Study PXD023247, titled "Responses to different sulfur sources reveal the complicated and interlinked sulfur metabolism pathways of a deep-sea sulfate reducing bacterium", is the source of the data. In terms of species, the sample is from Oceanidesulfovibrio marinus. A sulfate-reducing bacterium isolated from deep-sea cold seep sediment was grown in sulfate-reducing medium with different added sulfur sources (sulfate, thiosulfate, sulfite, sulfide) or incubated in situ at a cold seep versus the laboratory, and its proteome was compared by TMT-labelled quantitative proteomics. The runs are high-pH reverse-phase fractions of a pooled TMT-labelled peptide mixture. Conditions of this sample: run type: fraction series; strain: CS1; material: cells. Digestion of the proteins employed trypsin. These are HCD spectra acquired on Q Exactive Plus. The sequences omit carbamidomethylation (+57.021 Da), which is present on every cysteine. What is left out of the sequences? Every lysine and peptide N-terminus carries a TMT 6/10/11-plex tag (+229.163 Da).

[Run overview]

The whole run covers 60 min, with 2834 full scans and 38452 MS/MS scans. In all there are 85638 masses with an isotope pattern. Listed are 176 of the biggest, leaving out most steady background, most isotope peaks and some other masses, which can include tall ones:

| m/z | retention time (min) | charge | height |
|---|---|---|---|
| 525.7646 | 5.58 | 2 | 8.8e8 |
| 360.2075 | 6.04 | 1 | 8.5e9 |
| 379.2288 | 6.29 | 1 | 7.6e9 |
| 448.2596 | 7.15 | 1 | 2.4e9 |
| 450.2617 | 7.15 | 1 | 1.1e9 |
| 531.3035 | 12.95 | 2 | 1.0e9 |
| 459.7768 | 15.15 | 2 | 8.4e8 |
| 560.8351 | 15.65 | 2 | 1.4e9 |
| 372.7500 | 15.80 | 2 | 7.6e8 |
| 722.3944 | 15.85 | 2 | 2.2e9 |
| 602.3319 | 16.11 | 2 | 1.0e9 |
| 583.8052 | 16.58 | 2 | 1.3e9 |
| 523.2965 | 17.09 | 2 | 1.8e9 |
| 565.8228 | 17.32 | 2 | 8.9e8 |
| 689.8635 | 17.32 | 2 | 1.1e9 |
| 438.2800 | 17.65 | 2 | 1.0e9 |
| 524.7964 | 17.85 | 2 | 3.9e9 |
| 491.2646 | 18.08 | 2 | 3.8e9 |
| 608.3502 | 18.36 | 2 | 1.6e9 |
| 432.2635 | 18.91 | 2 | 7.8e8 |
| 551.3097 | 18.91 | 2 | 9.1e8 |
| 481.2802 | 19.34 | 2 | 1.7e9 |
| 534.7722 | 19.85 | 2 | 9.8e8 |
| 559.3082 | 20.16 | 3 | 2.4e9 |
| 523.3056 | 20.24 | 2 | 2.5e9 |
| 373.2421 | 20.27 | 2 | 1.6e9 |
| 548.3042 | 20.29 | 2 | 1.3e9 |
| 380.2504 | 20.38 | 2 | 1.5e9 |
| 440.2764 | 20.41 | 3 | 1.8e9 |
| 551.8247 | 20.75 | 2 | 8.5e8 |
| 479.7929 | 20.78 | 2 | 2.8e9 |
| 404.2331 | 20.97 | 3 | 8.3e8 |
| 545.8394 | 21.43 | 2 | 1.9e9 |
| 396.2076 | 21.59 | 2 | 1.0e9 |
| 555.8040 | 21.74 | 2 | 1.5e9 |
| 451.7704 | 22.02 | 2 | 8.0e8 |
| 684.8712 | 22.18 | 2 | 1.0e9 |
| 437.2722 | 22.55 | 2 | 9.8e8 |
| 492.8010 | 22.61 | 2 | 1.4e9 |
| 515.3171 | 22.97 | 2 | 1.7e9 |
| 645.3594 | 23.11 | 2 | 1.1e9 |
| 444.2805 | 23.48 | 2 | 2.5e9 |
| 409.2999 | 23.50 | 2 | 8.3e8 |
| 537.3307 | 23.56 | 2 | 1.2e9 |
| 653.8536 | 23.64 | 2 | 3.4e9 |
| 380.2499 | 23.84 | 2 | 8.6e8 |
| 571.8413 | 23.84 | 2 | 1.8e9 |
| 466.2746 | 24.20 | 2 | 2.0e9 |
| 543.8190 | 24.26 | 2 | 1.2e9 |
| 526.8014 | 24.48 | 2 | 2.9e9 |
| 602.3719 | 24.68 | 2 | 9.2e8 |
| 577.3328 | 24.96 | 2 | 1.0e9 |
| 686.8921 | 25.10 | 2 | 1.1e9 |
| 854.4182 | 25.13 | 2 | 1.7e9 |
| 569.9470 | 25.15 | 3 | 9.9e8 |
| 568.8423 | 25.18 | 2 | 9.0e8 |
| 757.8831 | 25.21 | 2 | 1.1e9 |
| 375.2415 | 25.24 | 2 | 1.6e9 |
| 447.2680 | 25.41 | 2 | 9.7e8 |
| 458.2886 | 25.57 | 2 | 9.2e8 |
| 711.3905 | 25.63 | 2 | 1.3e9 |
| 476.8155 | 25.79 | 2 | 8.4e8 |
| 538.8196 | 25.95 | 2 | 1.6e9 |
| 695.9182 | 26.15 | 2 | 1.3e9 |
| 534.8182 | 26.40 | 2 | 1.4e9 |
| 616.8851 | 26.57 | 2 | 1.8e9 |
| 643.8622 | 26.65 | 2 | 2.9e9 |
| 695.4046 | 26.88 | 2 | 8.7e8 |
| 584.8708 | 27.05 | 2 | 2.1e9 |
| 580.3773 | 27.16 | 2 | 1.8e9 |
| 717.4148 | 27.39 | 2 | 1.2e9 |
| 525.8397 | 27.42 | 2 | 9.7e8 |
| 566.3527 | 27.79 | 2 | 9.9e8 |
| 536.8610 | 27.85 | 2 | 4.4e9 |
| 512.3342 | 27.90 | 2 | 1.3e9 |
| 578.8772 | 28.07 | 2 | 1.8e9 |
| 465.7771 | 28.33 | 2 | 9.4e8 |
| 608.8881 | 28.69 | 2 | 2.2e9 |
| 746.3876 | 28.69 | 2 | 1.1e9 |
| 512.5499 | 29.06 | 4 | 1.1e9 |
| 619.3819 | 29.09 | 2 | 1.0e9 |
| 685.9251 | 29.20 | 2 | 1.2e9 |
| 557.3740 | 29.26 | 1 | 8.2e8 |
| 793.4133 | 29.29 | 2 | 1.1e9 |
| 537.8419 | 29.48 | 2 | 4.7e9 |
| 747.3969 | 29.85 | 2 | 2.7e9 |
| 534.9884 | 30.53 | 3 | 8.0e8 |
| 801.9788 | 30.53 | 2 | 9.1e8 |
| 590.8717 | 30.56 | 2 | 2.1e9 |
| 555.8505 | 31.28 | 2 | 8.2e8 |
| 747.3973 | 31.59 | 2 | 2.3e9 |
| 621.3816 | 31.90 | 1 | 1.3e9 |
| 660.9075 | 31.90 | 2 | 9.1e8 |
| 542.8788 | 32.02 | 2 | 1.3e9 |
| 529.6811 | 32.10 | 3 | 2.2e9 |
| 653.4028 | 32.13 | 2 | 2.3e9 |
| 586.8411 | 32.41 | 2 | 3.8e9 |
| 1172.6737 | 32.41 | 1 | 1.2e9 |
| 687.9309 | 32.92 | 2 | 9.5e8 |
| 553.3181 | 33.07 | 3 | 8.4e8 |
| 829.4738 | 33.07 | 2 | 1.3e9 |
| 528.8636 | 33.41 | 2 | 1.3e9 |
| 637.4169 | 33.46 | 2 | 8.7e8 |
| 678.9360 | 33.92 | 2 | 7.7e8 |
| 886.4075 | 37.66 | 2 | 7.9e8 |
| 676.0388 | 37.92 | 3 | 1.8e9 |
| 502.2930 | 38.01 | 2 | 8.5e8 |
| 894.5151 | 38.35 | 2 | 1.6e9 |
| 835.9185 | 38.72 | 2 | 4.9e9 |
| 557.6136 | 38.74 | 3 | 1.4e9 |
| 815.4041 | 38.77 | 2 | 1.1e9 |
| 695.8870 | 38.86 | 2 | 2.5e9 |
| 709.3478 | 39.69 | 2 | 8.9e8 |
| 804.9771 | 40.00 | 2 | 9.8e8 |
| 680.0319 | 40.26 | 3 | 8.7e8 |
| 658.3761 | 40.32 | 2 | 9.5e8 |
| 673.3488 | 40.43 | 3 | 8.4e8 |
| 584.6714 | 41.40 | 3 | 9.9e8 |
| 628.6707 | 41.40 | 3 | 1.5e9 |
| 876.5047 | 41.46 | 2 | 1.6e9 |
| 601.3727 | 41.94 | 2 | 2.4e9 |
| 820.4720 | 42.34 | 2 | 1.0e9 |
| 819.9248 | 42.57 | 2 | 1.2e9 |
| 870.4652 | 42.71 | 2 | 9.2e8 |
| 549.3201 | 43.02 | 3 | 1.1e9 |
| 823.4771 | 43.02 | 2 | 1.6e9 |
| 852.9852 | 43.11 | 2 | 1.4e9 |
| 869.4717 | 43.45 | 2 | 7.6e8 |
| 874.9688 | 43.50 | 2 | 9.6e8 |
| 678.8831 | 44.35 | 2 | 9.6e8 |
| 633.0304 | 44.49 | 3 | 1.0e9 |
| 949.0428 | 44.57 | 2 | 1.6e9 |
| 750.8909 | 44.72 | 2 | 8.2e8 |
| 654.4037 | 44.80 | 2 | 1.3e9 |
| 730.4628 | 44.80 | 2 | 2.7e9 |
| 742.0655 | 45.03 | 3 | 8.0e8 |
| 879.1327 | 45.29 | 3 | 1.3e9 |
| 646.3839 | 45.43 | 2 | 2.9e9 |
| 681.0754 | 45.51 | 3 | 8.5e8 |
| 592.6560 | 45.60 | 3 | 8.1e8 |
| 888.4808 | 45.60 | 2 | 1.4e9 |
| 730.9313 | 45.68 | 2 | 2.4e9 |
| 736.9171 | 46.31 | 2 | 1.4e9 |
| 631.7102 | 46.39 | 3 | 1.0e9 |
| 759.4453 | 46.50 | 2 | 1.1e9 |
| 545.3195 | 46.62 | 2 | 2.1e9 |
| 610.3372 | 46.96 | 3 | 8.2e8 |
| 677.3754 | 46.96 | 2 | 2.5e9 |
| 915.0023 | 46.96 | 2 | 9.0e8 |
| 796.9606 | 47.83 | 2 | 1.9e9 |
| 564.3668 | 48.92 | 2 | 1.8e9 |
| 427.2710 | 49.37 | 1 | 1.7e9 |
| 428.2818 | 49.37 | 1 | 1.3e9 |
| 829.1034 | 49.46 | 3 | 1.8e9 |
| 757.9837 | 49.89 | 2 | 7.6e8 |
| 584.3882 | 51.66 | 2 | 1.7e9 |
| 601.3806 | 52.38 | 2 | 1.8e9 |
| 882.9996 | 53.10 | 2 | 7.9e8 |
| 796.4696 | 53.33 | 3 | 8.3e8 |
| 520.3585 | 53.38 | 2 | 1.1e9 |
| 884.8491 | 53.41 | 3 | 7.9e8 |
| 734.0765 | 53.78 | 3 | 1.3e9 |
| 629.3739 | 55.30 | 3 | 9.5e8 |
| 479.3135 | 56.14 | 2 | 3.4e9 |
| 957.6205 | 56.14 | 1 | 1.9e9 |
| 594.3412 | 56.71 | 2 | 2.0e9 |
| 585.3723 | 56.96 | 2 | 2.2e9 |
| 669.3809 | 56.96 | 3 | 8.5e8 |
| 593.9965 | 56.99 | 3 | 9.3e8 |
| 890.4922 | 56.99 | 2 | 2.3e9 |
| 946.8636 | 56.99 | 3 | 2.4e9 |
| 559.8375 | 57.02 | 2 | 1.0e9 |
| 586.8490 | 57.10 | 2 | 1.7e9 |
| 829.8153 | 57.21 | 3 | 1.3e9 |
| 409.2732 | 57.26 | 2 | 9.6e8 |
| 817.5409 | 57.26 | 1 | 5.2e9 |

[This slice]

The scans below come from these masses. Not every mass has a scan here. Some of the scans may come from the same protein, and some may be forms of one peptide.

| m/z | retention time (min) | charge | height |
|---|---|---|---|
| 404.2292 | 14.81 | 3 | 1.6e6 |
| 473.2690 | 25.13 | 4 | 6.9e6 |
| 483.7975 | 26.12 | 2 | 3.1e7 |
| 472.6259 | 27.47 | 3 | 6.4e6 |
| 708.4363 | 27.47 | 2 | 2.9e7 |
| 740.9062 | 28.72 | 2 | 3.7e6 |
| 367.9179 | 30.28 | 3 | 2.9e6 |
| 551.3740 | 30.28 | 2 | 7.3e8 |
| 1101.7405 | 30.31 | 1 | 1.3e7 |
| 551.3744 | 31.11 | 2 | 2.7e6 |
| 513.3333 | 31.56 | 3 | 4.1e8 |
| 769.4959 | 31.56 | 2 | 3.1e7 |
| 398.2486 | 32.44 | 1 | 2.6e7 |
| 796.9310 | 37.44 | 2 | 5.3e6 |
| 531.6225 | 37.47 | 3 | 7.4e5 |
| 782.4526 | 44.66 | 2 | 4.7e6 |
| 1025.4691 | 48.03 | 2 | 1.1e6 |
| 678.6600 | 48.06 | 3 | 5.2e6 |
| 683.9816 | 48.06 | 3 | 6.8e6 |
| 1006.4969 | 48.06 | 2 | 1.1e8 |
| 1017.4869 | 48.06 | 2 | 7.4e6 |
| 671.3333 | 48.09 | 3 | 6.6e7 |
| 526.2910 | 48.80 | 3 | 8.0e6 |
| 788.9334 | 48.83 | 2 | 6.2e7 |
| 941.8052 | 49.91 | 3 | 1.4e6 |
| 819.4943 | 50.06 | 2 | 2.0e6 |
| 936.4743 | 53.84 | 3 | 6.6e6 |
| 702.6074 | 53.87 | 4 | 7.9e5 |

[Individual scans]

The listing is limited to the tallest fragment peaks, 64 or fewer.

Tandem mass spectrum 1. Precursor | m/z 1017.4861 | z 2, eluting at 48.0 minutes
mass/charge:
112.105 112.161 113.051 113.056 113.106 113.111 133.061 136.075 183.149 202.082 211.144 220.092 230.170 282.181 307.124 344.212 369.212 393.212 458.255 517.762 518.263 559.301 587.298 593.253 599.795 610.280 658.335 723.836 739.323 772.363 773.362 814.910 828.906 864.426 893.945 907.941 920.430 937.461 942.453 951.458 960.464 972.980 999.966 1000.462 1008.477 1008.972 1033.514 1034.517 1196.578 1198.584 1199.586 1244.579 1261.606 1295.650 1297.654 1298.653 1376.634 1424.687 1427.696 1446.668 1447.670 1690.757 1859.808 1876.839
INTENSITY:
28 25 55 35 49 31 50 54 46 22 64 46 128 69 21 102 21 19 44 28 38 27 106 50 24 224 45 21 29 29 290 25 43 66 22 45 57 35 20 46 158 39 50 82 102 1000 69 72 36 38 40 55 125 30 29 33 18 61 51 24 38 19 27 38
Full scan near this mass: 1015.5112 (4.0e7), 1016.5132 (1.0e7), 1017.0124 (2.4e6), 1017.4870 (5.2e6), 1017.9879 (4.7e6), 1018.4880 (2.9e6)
Peptide: NNEADFIYVEPLASSN + a sodium ion in place of a proton (+21.982 Da) (site open)
Est. probability: 90%
Source protein: Ferrous iron transport protein A (DQK91_19655, A0A6P1ZES1)
Fragment assignments:
133.061,y1
136.075,imm. Y
183.149,internal-PL-CO
202.082,y2-H2O
211.144,internal-PL
220.092,y2
230.170,whole tag
282.181,internal-PLA
307.124,y3
344.212,b1
369.212,internal-PLAS
458.255,b2
559.301,a3
587.298,b3
658.335,b4
739.323,y7
773.362,b5
920.430,b6
1008.477,parent-H2O++
1008.972,parent-NH3++
1033.514,b7
1034.517,b7 isotope
1196.578,b8
1244.579,y11-NH3
1261.606,y11
1295.650,b9
1376.634,y12
1446.668,b10
1447.670,y13
1690.757,y15

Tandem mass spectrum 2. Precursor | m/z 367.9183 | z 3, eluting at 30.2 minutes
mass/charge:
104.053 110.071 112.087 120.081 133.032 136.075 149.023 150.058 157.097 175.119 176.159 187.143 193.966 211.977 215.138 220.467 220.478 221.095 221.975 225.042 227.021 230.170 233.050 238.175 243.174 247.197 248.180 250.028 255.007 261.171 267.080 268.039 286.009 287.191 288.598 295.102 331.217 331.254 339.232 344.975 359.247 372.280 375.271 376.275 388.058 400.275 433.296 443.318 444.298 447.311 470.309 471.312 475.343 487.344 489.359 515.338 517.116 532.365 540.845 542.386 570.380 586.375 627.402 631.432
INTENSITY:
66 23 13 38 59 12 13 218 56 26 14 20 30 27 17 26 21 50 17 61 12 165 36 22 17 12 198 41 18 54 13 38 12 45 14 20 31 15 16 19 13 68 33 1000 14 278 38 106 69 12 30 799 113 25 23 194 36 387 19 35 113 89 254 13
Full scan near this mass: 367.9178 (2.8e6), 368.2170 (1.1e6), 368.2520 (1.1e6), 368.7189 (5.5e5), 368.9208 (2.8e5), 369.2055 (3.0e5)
Peptide: GLAVGVK
Est. probability: 98%
Source protein: Ferrous iron transport protein A (DQK91_19655, A0A6P1ZES1)
Fragment assignments:
157.097,internal-VG
230.170,whole tag
238.175,y2++
287.191,b1
359.247,y1-NH3
372.280,a2
376.275,y1
400.275,b2
443.318,a3
471.312,b3
475.343,y2
515.338,y3-NH3
532.365,y3
542.386,a4
570.380,b4
627.402,b5
631.432,y4

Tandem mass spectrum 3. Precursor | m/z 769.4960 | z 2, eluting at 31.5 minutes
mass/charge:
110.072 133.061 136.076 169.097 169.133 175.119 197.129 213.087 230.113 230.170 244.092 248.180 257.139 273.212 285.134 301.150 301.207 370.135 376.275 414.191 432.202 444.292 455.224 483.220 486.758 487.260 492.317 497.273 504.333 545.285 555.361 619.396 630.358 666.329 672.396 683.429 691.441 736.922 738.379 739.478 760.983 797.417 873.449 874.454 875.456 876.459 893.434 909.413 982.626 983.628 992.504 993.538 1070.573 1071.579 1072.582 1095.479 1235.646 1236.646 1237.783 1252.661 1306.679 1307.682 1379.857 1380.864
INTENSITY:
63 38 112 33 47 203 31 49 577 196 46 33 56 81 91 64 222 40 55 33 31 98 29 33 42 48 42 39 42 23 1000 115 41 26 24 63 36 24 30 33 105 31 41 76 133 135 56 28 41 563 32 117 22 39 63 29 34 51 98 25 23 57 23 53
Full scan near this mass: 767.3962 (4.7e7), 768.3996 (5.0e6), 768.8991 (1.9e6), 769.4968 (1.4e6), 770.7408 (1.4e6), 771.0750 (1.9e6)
Peptide: APLKDPVALR
Est. probability: 90%
Source protein: Ferrous iron transport protein A (DQK91_19655, A0A6P1ZES1)
Fragment assignments:
169.133,internal-PV-CO
175.119,y1
197.129,internal-PV
213.087,internal-DP
230.170,whole tag
273.212,a1
301.207,b1
492.317,b5++
555.361,y5
619.396,y9++
683.429,internal-PLKD
760.983,parent-NH3++
983.628,b5
1237.783,y9

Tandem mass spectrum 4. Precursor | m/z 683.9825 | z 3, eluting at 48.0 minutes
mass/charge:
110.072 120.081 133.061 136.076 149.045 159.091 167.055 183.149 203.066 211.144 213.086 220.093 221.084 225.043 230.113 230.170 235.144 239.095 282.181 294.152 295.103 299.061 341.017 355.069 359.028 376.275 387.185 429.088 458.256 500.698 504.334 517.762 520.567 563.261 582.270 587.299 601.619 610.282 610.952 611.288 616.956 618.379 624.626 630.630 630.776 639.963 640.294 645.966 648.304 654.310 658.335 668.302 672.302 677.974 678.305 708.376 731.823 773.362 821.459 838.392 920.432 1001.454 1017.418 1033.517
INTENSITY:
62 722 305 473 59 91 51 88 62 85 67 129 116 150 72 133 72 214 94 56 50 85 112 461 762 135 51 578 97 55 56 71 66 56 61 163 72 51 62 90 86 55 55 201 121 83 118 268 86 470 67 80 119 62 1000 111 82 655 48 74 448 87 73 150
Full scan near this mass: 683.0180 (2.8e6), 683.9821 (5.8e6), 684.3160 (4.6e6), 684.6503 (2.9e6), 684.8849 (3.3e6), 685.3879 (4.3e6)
Compared with scan 1, this peptide measures about 15.97 Da heavier. Shared peaks include that scan's b2, b3, b4, b5, b6, b7, y1 and y2.
Peptide: NNEADFIYVEPLASSN plus a calcium ion in place of two protons (+37.947 Da), site not determined
Est. probability: 90%
Source protein: Ferrous iron transport protein A (DQK91_19655, A0A6P1ZES1)
Fragment assignments:
120.081,imm. F
133.061,y1
136.076,imm. Y
183.149,internal-PL-CO
203.066,y2-NH3
211.144,internal-PL
220.093,y2
230.170,whole tag
282.181,internal-PLA
458.256,b2
587.299,b3
658.335,b4
677.974,parent-H2O+++
678.305,parent-NH3+++
773.362,b5
920.432,b6
1017.418,y9
1033.517,b7

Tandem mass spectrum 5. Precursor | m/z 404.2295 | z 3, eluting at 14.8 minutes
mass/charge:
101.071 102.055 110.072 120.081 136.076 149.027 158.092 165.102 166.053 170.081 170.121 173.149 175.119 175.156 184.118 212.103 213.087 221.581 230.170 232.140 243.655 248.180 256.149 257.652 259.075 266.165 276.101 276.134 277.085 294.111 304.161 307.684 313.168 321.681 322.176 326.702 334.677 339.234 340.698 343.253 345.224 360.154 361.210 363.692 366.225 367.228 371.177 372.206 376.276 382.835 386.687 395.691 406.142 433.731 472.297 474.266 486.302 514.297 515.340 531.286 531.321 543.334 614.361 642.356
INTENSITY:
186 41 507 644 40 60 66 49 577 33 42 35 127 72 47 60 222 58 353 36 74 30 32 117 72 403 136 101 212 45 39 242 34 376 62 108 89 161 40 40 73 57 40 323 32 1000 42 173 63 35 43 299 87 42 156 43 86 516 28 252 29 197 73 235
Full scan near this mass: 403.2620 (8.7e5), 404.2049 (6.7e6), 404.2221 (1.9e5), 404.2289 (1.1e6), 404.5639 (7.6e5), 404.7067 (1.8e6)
Peptide: IEAHGELGR
Est. probability: 99%
Source protein: Ferrous iron transport protein A (DQK91_19655, A0A6P1ZES1)
Fragment assignments:
102.055,imm. E
110.072,imm. H
158.092,y1-NH3
175.119,y1
230.170,whole tag
232.140,y2
334.677,y6++
340.698,b4++
343.253,b1
345.224,y3
433.731,b6++
472.297,b2
474.266,y4
515.340,a3
531.286,y5
543.334,b3

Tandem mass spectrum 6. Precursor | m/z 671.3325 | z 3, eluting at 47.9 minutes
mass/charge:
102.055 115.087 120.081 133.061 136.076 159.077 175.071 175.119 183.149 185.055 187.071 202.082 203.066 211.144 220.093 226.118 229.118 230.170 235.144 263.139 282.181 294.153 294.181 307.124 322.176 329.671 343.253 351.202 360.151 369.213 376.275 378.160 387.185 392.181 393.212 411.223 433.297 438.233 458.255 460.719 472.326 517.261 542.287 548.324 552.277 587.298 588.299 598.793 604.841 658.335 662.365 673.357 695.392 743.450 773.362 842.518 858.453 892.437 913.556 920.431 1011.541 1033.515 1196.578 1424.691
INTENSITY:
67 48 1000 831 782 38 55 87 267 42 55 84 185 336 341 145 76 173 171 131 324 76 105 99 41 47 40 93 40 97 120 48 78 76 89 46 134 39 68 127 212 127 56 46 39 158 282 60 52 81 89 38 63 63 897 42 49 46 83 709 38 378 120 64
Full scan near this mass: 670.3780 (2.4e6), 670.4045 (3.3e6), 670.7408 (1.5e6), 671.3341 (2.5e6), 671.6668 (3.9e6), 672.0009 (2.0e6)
Against scan 1, this peptide measures about 21.98 Da lighter. The peaks in common include scan 1's b4, b5, b6, b7, b8, y1, y2 and y3. Moved by the same mass: scan 1's b10 to 1424.691.
Peptide: NNEADFIYVEPLASSN
Est. probability: 99%
Source protein: Ferrous iron transport protein A (DQK91_19655, A0A6P1ZES1)
Fragment assignments:
102.055,imm. E
120.081,imm. F
133.061,y1
136.076,imm. Y
159.077,internal-AS
175.071,internal-SS
183.149,internal-PL-CO
187.071,internal-AD
202.082,y2-H2O
203.066,y2-NH3
211.144,internal-PL
220.093,y2
229.118,internal-VE
230.170,whole tag
235.144,internal-YV-CO
263.139,internal-YV
282.181,internal-PLA
307.124,y3
360.151,y4-H2O
369.213,internal-PLAS
378.160,y4
392.181,internal-YVE
411.223,internal-EPLA
458.255,b2
587.298,b3
588.299,y6
658.335,b4
773.362,b5
892.437,a6
920.431,b6
1033.515,b7
1196.578,b8
1424.691,b10

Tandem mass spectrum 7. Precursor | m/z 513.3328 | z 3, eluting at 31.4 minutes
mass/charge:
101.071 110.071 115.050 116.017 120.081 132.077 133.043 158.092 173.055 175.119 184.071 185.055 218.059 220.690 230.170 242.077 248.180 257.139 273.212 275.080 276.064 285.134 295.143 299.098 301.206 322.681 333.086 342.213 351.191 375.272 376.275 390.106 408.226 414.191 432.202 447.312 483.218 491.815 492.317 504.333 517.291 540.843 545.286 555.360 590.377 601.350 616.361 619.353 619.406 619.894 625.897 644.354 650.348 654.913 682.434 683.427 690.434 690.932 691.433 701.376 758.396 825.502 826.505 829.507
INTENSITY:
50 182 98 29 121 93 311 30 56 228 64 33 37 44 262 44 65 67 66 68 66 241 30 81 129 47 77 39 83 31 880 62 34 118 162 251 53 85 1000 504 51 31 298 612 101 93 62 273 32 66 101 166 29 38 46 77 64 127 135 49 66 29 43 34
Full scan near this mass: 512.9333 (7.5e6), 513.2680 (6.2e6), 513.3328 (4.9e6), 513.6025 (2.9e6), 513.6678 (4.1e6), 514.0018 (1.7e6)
Same neutral mass as scan 3, in a different charge state and at about the same time. The peaks in common include that scan's b1, b5++, y1 and y5.
Peptide: APLKDPVALR
Est. probability: 99%
Source protein: Ferrous iron transport protein A (DQK91_19655, A0A6P1ZES1)
Fragment assignments:
158.092,y1-NH3
175.119,y1
230.170,whole tag
273.212,a1
301.206,b1
342.213,y3-NH3
492.317,b5++
540.843,b6++
555.360,y5
590.377,b7++
625.897,b8++
682.434,b9++
683.427,internal-PLKD

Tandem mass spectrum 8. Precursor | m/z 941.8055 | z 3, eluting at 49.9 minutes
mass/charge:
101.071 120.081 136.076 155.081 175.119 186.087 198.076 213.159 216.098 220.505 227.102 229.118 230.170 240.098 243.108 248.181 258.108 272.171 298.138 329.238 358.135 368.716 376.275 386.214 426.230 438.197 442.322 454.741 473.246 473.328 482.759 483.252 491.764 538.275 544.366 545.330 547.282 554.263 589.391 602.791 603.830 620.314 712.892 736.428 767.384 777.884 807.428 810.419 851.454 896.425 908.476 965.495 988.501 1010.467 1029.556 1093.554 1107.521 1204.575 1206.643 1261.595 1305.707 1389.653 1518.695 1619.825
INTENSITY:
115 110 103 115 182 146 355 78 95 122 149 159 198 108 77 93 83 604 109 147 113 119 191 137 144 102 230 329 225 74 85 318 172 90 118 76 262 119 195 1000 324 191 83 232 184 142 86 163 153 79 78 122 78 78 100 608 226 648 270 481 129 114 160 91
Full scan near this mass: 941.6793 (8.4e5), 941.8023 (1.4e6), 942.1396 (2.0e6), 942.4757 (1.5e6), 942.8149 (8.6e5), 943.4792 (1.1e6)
Peptide: VIFM[+15.9949]DGGQIVEQGPPNEFFSNPR
Est. probability: 99%
Source protein: Amino acid ABC transporter ATP-binding protein (DQK91_12570, A0A6P1ZG54)
Fragment assignments:
101.071,imm. Q
120.081,imm. F
155.081,internal-GP
175.119,y1
186.087,internal-GQ
213.159,internal-IV
229.118,internal-VE
230.170,whole tag
240.098,internal-EQ-H2O
243.108,internal-GGQ
258.108,internal-EQ
272.171,y2
329.238,b1
358.135,internal-DGGQ
386.214,y3
438.197,internal-PPNE
442.322,b2
473.246,y4
554.263,y9++
589.391,b3
602.791,y10++
620.314,y5
736.428,b4
767.384,y6
851.454,b5
896.425,y7
908.476,b6
965.495,b7
1010.467,y8
1029.556,b8-CH4SO
1093.554,b8
1107.521,y9
1204.575,y10
1206.643,b9
1261.595,y11
1305.707,b10
1389.653,y12
1518.695,y13
1619.825,b13

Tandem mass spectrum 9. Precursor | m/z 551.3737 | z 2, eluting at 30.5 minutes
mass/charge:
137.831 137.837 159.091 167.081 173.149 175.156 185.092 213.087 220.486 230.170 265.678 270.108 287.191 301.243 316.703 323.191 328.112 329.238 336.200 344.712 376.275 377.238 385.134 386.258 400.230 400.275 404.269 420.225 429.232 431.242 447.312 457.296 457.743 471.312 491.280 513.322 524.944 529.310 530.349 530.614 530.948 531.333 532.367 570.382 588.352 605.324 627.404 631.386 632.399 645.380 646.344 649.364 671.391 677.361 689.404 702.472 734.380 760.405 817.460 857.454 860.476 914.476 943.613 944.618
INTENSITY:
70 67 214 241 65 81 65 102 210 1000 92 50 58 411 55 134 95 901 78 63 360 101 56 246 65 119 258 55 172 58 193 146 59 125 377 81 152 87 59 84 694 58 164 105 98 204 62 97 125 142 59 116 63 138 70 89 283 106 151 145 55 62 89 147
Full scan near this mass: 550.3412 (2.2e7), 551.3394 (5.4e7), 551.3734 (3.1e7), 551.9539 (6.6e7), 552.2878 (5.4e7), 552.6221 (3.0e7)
The same neutral mass as scan 2, at another charge and at about the same time. The peaks in common include that scan's b1, b2, b3, b4, b5, y1 and y3.
Peptide: GLAVGVK
Est. probability: 90%
Source protein: Ferrous iron transport protein A (DQK91_19655, A0A6P1ZES1)
Fragment assignments:
230.170,whole tag
287.191,b1
376.275,y1
400.275,b2
471.312,b3
532.367,y3
570.382,b4
627.404,b5
702.472,y5

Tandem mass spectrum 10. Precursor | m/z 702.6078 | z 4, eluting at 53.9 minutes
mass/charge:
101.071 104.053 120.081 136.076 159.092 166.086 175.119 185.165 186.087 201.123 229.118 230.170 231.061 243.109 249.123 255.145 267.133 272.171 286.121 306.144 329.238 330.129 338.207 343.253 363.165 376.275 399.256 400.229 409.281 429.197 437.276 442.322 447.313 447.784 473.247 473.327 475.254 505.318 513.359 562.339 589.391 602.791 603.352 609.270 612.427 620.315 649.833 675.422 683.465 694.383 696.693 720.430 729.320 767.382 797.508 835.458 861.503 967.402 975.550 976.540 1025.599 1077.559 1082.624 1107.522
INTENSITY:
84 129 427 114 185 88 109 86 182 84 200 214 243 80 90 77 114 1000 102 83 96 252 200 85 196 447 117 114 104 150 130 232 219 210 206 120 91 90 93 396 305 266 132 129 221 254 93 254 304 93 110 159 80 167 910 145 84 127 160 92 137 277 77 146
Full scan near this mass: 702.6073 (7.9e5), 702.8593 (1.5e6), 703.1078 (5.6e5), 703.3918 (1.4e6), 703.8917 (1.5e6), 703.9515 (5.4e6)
Relative to scan 8, the neutral mass is about 15.99 Da lighter. Recurring here: that scan's b3, y1, y2, y4, y5, y6, y9 and y10++. Shifted by that mass: scan 8's b4 to 720.430, b5 to 835.458, b8 to 1077.559.
Peptide: VIFMDGGQIVEQGPPNEFFSNPR
Est. probability: 99%
Source protein: Amino acid ABC transporter ATP-binding protein (DQK91_12570, A0A6P1ZG54)
Fragment assignments:
101.071,imm. Q
104.053,imm. M
120.081,imm. F
175.119,y1
230.170,whole tag
243.109,internal-GGQ
255.145,y2-NH3
272.171,y2
329.238,b1
442.322,b2
473.247,y4
589.391,b3
602.791,y10++
620.315,y5
720.430,b4
767.382,y6
835.458,b5
1077.559,b8
1107.522,y9

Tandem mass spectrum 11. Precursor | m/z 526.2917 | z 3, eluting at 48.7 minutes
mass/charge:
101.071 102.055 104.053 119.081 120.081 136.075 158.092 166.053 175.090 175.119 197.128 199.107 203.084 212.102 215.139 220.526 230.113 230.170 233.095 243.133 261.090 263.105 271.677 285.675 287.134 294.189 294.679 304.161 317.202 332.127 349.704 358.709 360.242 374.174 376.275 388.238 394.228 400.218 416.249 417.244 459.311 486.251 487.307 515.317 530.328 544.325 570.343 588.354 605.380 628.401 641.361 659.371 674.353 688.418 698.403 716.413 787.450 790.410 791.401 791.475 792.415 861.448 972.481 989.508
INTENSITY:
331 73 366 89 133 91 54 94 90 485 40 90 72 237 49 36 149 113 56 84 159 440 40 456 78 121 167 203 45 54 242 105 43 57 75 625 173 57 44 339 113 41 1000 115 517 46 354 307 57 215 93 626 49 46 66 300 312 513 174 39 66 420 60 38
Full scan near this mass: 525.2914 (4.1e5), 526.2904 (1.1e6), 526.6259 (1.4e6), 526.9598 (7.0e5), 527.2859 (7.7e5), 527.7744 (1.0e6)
Peptide: SAVTQAMELLER
Est. probability: 99%
Source protein: Amino acid ABC transporter ATP-binding protein (DQK91_12570, A0A6P1ZG54)
Fragment assignments:
101.071,imm. Q
102.055,imm. E
104.053,imm. M
158.092,y1-NH3
175.090,internal-AM-CO
175.119,y1
203.084,internal-AM
212.102,internal-TQ-H2O
215.139,internal-EL-CO
230.113,internal-TQ
230.170,whole tag
233.095,internal-ME-CO
243.133,internal-EL
261.090,internal-ME
287.134,y2-NH3
304.161,y2
317.202,b1
332.127,internal-AME
360.242,a2
374.174,internal-MEL
388.238,b2
400.218,y3-NH3
417.244,y3
459.311,a3
486.251,y8-H2O++
487.307,b3
530.328,y4
570.343,b4-H2O
588.354,b4
641.361,y5-H2O
659.371,y5
688.418,a5
698.403,b5-H2O
716.413,b5
787.450,b6
790.410,y6
861.448,y7
972.481,y8-NH3
989.508,y8

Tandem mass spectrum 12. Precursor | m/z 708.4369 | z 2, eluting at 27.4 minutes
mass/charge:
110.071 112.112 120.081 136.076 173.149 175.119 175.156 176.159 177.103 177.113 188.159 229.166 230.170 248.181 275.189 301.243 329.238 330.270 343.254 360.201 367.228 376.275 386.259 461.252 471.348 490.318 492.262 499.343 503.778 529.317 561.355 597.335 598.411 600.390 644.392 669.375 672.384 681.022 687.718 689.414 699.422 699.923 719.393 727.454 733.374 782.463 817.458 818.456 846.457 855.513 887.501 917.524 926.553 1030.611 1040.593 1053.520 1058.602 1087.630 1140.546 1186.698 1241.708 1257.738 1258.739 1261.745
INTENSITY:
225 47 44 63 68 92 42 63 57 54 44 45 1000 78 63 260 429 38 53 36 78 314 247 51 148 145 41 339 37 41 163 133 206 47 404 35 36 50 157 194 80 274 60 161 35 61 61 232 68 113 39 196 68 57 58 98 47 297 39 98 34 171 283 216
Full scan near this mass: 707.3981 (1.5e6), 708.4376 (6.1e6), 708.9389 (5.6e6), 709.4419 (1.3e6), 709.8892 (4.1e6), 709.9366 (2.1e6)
Peptide: VGIVEQANK
Est. probability: 99%
Source protein: Amino acid ABC transporter ATP-binding protein (DQK91_12570, A0A6P1ZG54)
Fragment assignments:
230.170,whole tag
301.243,a1
329.238,b1
376.275,y1
386.259,b2
471.348,a3
490.318,y2
499.343,b3
561.355,y3
598.411,b4
672.384,y4-NH3
689.414,y4
699.422,parent-H2O++
699.923,parent-NH3++
727.454,b5
818.456,y5
855.513,b6
917.524,y6
926.553,b7
1030.611,y7
1040.593,b8
1087.630,y8

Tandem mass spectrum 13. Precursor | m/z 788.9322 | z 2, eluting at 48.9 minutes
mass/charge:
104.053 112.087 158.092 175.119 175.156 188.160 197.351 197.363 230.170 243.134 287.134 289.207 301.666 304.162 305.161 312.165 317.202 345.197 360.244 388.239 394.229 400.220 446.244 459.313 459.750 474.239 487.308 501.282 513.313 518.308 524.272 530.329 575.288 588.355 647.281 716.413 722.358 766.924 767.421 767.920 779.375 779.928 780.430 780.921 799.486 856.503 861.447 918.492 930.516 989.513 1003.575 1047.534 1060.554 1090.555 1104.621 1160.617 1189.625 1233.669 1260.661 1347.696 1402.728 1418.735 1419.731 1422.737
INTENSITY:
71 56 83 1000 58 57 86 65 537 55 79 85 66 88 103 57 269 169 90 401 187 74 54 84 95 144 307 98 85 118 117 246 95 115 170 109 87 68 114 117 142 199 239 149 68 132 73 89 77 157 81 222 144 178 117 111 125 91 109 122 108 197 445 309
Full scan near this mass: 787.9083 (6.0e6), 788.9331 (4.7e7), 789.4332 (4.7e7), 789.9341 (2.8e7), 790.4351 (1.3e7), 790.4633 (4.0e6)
The same neutral mass as scan 11, in a different charge state and at about the same time. The peaks in common include that scan's b3, b4, b5, y1, y2, y4, y7 and y8.
Peptide: SAVTQAMELLER
Est. probability: 99%
Source protein: Amino acid ABC transporter ATP-binding protein (DQK91_12570, A0A6P1ZG54)
Fragment assignments:
104.053,imm. M
112.087,imm. R-NH3
158.092,y1-NH3
175.119,y1
230.170,whole tag
243.134,internal-EL
287.134,y2-NH3
289.207,a1
304.162,y2
317.202,b1
360.244,a2
388.239,b2
400.220,y3-NH3
459.313,a3
487.308,b3
530.329,y4
588.355,b4
716.413,b5
779.928,parent-H2O++
780.430,parent-H2O++ isotope
861.447,y7
918.492,b7
989.513,y8
1047.534,b8
1090.555,y9
1160.617,b9
1189.625,y10
1260.661,y11
Apparently also in the isolation window: DETFGPLAPVFR, charge 2, m/z 789.43; its peaks: b2 474.239, y4 518.308, b3 575.288, b4 722.358, b5 779.375, y7 799.486, y8 856.503, y9 1003.575, b8 1060.554, y10 1104.621, y11 1233.669

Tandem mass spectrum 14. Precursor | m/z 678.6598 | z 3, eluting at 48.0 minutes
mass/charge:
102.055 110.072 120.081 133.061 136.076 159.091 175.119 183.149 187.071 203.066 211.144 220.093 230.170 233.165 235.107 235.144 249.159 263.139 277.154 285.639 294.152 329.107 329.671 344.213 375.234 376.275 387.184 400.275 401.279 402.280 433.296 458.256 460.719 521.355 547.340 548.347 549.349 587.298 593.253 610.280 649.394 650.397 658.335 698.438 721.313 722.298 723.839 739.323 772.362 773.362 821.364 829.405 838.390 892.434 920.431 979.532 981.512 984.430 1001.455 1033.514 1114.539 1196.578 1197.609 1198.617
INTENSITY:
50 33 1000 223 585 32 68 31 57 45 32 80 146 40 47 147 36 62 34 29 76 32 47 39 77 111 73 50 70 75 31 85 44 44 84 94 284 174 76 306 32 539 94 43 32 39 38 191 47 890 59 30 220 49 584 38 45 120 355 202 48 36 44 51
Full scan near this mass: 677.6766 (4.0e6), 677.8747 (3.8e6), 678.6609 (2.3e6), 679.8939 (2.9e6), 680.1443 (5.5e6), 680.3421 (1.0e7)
Same neutral mass and time as scan 1, whose b3, b4, b5, b6, b7, b8, y2 and y7 recur. So this is probably the same peptide, though this scan can't settle it alone.
Peptide: no peptide assigned

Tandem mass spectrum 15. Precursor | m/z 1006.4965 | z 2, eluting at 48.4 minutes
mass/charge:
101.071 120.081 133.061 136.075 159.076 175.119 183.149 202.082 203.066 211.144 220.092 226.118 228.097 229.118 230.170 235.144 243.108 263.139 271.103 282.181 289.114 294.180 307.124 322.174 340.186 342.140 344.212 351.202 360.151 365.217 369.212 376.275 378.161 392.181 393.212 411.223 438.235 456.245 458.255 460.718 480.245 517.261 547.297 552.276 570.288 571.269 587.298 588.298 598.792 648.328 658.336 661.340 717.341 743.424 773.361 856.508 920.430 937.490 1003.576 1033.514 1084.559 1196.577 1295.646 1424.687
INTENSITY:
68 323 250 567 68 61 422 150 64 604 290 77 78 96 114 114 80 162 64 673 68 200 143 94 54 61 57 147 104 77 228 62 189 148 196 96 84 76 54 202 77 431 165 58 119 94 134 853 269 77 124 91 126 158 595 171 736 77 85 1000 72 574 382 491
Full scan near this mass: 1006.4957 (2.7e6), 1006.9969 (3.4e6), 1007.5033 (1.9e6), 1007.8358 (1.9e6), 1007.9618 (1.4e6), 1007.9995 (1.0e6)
Same neutral mass as scan 6, in a different charge state. Shared peaks include that scan's b7, b8, b10, y1, y2, y3, y4 and y6.
Peptide: NNEADFIYVEPLASSN
Est. probability: 99%
Source protein: Ferrous iron transport protein A (DQK91_19655, A0A6P1ZES1)
Fragment assignments:
120.081,imm. F
133.061,y1
136.075,imm. Y
159.076,internal-AS
183.149,internal-PL-CO
202.082,y2-H2O
203.066,y2-NH3
211.144,internal-PL
220.092,y2
229.118,internal-VE
230.170,whole tag
235.144,internal-YV-CO
263.139,internal-YV
282.181,internal-PLA
289.114,y3-H2O
307.124,y3
322.174,internal-EPL-H2O
340.186,internal-EPL
344.212,b1
360.151,y4-H2O
369.212,internal-PLAS
378.161,y4
392.181,internal-YVE
411.223,internal-EPLA
456.245,internal-PLASS
458.255,b2
570.288,y6-H2O
571.269,y6-NH3
587.298,b3
588.298,y6
658.336,b4
717.341,y7
773.361,b5
920.430,b6
1033.514,b7
1196.577,b8
1295.646,b9
1424.687,b10

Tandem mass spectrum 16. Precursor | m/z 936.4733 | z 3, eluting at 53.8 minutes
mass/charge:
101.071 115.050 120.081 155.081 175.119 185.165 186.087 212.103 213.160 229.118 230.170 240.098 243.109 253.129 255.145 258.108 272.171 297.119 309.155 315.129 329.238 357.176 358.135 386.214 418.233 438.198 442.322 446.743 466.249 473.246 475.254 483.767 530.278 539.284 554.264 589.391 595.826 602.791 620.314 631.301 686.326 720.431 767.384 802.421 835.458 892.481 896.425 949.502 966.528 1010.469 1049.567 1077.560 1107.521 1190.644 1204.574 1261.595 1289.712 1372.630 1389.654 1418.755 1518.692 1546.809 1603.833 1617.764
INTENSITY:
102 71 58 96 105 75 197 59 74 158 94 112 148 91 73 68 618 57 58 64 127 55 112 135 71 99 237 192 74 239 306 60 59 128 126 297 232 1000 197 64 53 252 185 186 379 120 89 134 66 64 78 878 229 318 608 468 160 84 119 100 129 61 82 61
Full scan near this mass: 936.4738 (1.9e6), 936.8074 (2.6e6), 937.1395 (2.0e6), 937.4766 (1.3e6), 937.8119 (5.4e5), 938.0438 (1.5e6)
The same neutral mass as scan 10, at another charge and at about the same time. Recurring here: that scan's b8, y1, y2, y4, y5, y6, y9 and y10++.
Peptide: VIFMDGGQIVEQGPPNEFFSNPR
Est. probability: 99%
Source protein: Amino acid ABC transporter ATP-binding protein (DQK91_12570, A0A6P1ZG54)
Fragment assignments:
101.071,imm. Q
115.050,internal-GG
120.081,imm. F
155.081,internal-GP
175.119,y1
185.165,internal-IV-CO
186.087,internal-GQ
212.103,internal-PN
213.160,internal-IV
229.118,internal-VE
230.170,whole tag
240.098,internal-EQ-H2O
243.109,internal-GGQ
255.145,y2-NH3
258.108,internal-EQ
272.171,y2
297.119,internal-EQG-H2O
309.155,internal-PPN
315.129,internal-EQG
329.238,b1
357.176,internal-VEQ
358.135,internal-DGGQ
386.214,y3
438.198,internal-PPNE
442.322,b2
473.246,y4
554.264,y9++
589.391,b3
602.791,y10++
620.314,y5
631.301,y11++
686.326,y12-H2O++
720.431,b4
767.384,y6
835.458,b5
892.481,b6
896.425,y7
949.502,b7
1010.469,y8
1049.567,a8
1077.560,b8
1107.521,y9
1190.644,b9
1204.574,y10
1261.595,y11
1289.712,b10
1372.630,y12-NH3
1389.654,y12
1418.755,b11
1518.692,y13
1546.809,b12
1603.833,b13
1617.764,y14

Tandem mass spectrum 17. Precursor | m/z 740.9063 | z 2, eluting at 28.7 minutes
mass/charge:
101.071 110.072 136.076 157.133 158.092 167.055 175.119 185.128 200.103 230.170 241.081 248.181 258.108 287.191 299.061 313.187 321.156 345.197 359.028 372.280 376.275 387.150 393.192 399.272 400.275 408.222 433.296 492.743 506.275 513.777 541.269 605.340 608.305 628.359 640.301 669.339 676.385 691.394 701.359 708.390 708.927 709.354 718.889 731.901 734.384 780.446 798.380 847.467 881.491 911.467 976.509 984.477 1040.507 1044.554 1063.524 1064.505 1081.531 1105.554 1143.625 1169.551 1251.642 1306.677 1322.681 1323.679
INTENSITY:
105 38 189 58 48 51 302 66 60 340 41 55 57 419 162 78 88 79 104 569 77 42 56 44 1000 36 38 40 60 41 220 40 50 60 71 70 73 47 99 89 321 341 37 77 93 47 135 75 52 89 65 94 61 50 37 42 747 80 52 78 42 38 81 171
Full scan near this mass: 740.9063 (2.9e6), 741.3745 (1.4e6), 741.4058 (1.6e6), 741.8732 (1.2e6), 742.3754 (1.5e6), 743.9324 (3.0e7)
Peptide: GIPPGETYVYR
Est. probability: 99%
Source protein: Copper resistance system multicopper oxidase (E8L03_02415, A0ABX6NDL7)
Fragment assignments:
136.076,imm. Y
158.092,y1-NH3
175.119,y1
230.170,whole tag
287.191,b1
321.156,y2-NH3
372.280,a2
400.275,b2
492.743,y8++
541.269,y9++
701.359,y5
731.901,parent-H2O++
780.446,b6
881.491,b7
984.477,y8
1044.554,b8
1063.524,y9-H2O
1064.505,y9-NH3
1081.531,y9
1143.625,b9
1306.677,b10

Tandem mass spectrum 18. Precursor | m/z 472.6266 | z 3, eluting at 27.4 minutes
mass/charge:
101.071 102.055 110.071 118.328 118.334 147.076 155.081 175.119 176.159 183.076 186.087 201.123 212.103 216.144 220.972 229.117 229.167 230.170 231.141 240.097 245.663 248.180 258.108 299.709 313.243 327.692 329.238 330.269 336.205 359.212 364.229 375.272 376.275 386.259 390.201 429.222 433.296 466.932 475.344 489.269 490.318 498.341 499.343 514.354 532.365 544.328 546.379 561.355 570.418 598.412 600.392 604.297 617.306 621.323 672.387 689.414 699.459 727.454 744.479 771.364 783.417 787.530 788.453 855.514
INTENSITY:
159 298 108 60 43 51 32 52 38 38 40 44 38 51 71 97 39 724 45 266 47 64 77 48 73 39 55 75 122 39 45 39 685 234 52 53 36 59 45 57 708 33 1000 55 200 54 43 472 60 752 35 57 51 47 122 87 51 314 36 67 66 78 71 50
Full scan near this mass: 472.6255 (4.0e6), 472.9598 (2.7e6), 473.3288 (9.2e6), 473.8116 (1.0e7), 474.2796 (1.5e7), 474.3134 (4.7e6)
The same neutral mass as scan 12, in a different charge state and at about the same time. Recurring here: that scan's b3, b4, b5, b6, y1, y2, y3 and y4.
Peptide: VGIVEQANK
Est. probability: 99%
Source protein: Amino acid ABC transporter ATP-binding protein (DQK91_12570, A0A6P1ZG54)
Fragment assignments:
101.071,imm. Q
102.055,imm. E
186.087,internal-AN
201.123,internal-VE-CO
229.117,internal-VE
230.170,whole tag
240.097,internal-EQ-H2O
245.663,y2++
258.108,internal-EQ
329.238,b1
376.275,y1
386.259,b2
490.318,y2
499.343,b3
561.355,y3
570.418,a4
598.412,b4
672.387,y4-NH3
689.414,y4
699.459,a5
727.454,b5
855.514,b6

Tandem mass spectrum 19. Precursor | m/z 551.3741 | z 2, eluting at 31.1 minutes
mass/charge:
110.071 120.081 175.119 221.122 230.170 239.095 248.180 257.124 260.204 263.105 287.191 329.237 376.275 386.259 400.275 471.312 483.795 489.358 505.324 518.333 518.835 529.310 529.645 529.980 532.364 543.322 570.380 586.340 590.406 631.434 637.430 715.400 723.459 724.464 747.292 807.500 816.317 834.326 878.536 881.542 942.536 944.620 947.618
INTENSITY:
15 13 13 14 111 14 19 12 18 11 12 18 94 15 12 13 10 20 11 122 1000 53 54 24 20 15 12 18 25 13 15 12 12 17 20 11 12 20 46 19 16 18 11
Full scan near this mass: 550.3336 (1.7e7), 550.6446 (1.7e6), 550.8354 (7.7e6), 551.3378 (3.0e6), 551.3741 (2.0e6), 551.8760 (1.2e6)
The same neutral mass as scan 2, at another charge. Recurring here: scan 2's b1, b2, b3, b4, y1, y3 and y4.
Peptide: GLAVGVK
Est. probability: 90%
Source protein: Ferrous iron transport protein A (DQK91_19655, A0A6P1ZES1)
Fragment assignments:
230.170,whole tag
287.191,b1
376.275,y1
400.275,b2
471.312,b3
532.364,y3
570.380,b4
631.434,y4

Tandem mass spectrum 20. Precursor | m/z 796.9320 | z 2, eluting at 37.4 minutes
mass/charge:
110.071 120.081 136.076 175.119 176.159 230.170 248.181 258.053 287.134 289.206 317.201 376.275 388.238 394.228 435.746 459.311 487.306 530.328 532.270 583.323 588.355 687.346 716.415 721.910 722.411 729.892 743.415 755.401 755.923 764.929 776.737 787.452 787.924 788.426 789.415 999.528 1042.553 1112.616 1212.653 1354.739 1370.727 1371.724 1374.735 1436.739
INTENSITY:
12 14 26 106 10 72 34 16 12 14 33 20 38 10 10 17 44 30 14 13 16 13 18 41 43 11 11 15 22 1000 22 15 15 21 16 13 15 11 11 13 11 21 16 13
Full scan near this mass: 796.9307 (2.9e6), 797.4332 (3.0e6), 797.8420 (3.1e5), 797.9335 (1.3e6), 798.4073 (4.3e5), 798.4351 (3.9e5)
Against scan 11, the neutral mass is about 16.00 Da heavier. Recurring here: that scan's b1, b2, b3, b4, b5, b6, y1 and y4.
Peptide: SAVTQAM[+15.9949]ELLER
Est. probability: 99%
Source protein: Amino acid ABC transporter ATP-binding protein (DQK91_12570, A0A6P1ZG54)
Fragment assignments:
175.119,y1
230.170,whole tag
287.134,y2-NH3
289.206,a1
317.201,b1
388.238,b2
459.311,a3
487.306,b3
530.328,y4
588.355,b4
716.415,b5
764.929,parent-CH4SO++
787.452,b6
787.924,parent-H2O++
788.426,parent-H2O++ isotope
999.528,b8-CH4SO
1042.553,y9-CH4SO
1112.616,b9-CH4SO
1212.653,y11-CH4SO
1354.739,b11-CH4SO

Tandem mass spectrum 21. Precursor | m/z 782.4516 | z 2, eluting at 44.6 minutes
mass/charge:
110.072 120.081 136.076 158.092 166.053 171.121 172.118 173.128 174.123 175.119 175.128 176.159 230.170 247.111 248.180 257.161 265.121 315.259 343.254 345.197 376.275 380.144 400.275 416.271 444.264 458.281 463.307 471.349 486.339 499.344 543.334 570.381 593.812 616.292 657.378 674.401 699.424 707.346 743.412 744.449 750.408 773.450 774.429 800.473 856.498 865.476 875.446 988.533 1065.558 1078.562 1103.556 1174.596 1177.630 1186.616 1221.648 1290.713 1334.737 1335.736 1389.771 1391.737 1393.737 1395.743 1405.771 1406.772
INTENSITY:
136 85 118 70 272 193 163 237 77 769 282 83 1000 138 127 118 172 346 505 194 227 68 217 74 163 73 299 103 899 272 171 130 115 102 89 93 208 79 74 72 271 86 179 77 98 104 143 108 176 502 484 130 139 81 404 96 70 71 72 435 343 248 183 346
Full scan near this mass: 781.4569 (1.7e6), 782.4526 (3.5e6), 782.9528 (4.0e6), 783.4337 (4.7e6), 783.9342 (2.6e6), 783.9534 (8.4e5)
Peptide: IGVAETYDVLVR
Est. probability: 99%
Source protein: Copper resistance system multicopper oxidase (E8L03_02415, A0ABX6NDL7)
Fragment assignments:
136.076,imm. Y
158.092,y1-NH3
175.119,y1
230.170,whole tag
257.161,y2-NH3
315.259,a1
343.254,b1
380.144,internal-TYD
400.275,b2
471.349,a3
486.339,y4
499.344,b3
570.381,b4
699.424,b5
773.450,parent-H2O++
800.473,b6
865.476,y7
1065.558,y9
1078.562,b8
1177.630,b9
1221.648,y11
1290.713,b10
1389.771,b11

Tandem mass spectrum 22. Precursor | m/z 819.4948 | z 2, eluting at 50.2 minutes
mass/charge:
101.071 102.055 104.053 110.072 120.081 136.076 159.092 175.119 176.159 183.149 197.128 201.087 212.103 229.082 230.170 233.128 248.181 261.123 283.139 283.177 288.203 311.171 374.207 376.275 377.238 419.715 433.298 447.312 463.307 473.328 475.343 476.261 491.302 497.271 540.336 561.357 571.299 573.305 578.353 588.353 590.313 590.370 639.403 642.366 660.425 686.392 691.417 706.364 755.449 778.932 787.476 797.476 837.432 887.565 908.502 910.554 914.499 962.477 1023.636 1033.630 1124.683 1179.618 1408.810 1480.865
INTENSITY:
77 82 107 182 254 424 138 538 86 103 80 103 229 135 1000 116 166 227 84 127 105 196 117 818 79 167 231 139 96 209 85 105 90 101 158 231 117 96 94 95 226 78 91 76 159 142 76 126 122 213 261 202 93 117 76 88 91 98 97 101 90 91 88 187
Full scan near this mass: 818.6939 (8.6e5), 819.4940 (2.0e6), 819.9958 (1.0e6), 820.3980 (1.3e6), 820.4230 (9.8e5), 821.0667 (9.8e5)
Peptide: PGGVVSALITPIER
Est. probability: 90%
Source protein: Copper resistance system multicopper oxidase (E8L03_02415, A0ABX6NDL7)
Fragment assignments:
102.055,imm. E
175.119,y1
230.170,whole tag
497.271,y4-NH3
540.336,b4
639.403,b5
797.476,b7
910.554,b8
1023.636,b9
1124.683,b10

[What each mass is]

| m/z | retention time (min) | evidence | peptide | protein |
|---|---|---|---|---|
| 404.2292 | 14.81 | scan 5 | IEAHGELGR | Ferrous iron transport protein A (A0A6P1ZES1) |
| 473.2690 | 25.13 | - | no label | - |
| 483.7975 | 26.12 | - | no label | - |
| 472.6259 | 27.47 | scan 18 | VGIVEQANK | Amino acid ABC transporter ATP-binding protein (A0A6P1ZG54) |
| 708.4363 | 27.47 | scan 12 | VGIVEQANK | Amino acid ABC transporter ATP-binding protein (A0A6P1ZG54) |
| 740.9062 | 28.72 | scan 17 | GIPPGETYVYR | Copper resistance system multicopper oxidase (A0ABX6NDL7) |
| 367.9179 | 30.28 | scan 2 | GLAVGVK | Ferrous iron transport protein A (A0A6P1ZES1) |
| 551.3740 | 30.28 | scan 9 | GLAVGVK | Ferrous iron transport protein A (A0A6P1ZES1) |
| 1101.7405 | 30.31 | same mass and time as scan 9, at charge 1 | GLAVGVK | Ferrous iron transport protein A (A0A6P1ZES1) |
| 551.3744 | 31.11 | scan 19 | GLAVGVK | Ferrous iron transport protein A (A0A6P1ZES1) |
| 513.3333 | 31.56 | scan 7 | APLKDPVALR | Ferrous iron transport protein A (A0A6P1ZES1) |
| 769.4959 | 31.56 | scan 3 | APLKDPVALR | Ferrous iron transport protein A (A0A6P1ZES1) |
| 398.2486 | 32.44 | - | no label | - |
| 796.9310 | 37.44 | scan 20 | SAVTQAM[+15.9949]ELLER | Amino acid ABC transporter ATP-binding protein (A0A6P1ZG54) |
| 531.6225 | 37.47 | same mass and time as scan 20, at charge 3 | SAVTQAM[+15.9949]ELLER | Amino acid ABC transporter ATP-binding protein (A0A6P1ZG54) |
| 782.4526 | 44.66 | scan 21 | IGVAETYDVLVR | Copper resistance system multicopper oxidase (A0ABX6NDL7) |
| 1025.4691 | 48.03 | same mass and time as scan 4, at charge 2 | NNEADFIYVEPLASSN plus a calcium ion in place of two protons (+37.947 Da), site not determined | Ferrous iron transport protein A (A0A6P1ZES1) |
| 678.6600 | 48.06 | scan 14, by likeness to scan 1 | NNEADFIYVEPLASSN with a sodium ion in place of a proton (+21.982 Da) (unlocalised) | Ferrous iron transport protein A (A0A6P1ZES1) |
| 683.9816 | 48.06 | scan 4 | NNEADFIYVEPLASSN with a calcium ion in place of two protons (+37.947 Da); the site is not settled | Ferrous iron transport protein A (A0A6P1ZES1) |
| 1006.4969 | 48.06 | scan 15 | NNEADFIYVEPLASSN | Ferrous iron transport protein A (A0A6P1ZES1) |
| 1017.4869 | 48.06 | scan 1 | NNEADFIYVEPLASSN, carrying a sodium ion in place of a proton (+21.982 Da) at an undetermined site | Ferrous iron transport protein A (A0A6P1ZES1) |
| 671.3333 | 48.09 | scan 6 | NNEADFIYVEPLASSN | Ferrous iron transport protein A (A0A6P1ZES1) |
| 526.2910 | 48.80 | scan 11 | SAVTQAMELLER | Amino acid ABC transporter ATP-binding protein (A0A6P1ZG54) |
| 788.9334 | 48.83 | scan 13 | SAVTQAMELLER | Amino acid ABC transporter ATP-binding protein (A0A6P1ZG54) |
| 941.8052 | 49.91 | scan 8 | VIFM[+15.9949]DGGQIVEQGPPNEFFSNPR | Amino acid ABC transporter ATP-binding protein (A0A6P1ZG54) |
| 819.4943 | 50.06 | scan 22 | PGGVVSALITPIER | Copper resistance system multicopper oxidase (A0ABX6NDL7) |
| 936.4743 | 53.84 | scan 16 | VIFMDGGQIVEQGPPNEFFSNPR | Amino acid ABC transporter ATP-binding protein (A0A6P1ZG54) |
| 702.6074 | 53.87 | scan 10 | VIFMDGGQIVEQGPPNEFFSNPR | Amino acid ABC transporter ATP-binding protein (A0A6P1ZG54) |

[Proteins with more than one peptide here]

- Scans 1, 2, 3, 4, 5, 6, 7, 9, 15 and 19: 4 peptides of Ferrous iron transport protein A (DQK91_19655, A0A6P1ZES1). These scans cover residues 10-16, 22-30, 49-58 and 68-83 of its 83 residues.
- Scans 8, 10, 11, 12, 13, 16, 18 and 20: 3 peptides of Amino acid ABC transporter ATP-binding protein (DQK91_12570, A0A6P1ZG54). These scans cover residues 114-134 and 208-230 of its 242 residues.
- Scans 17, 21 and 22: 3 peptides of Copper resistance system multicopper oxidase (E8L03_02415, A0ABX6NDL7). These scans cover residues 124-134, 315-326 and 552-565 of its 589 residues.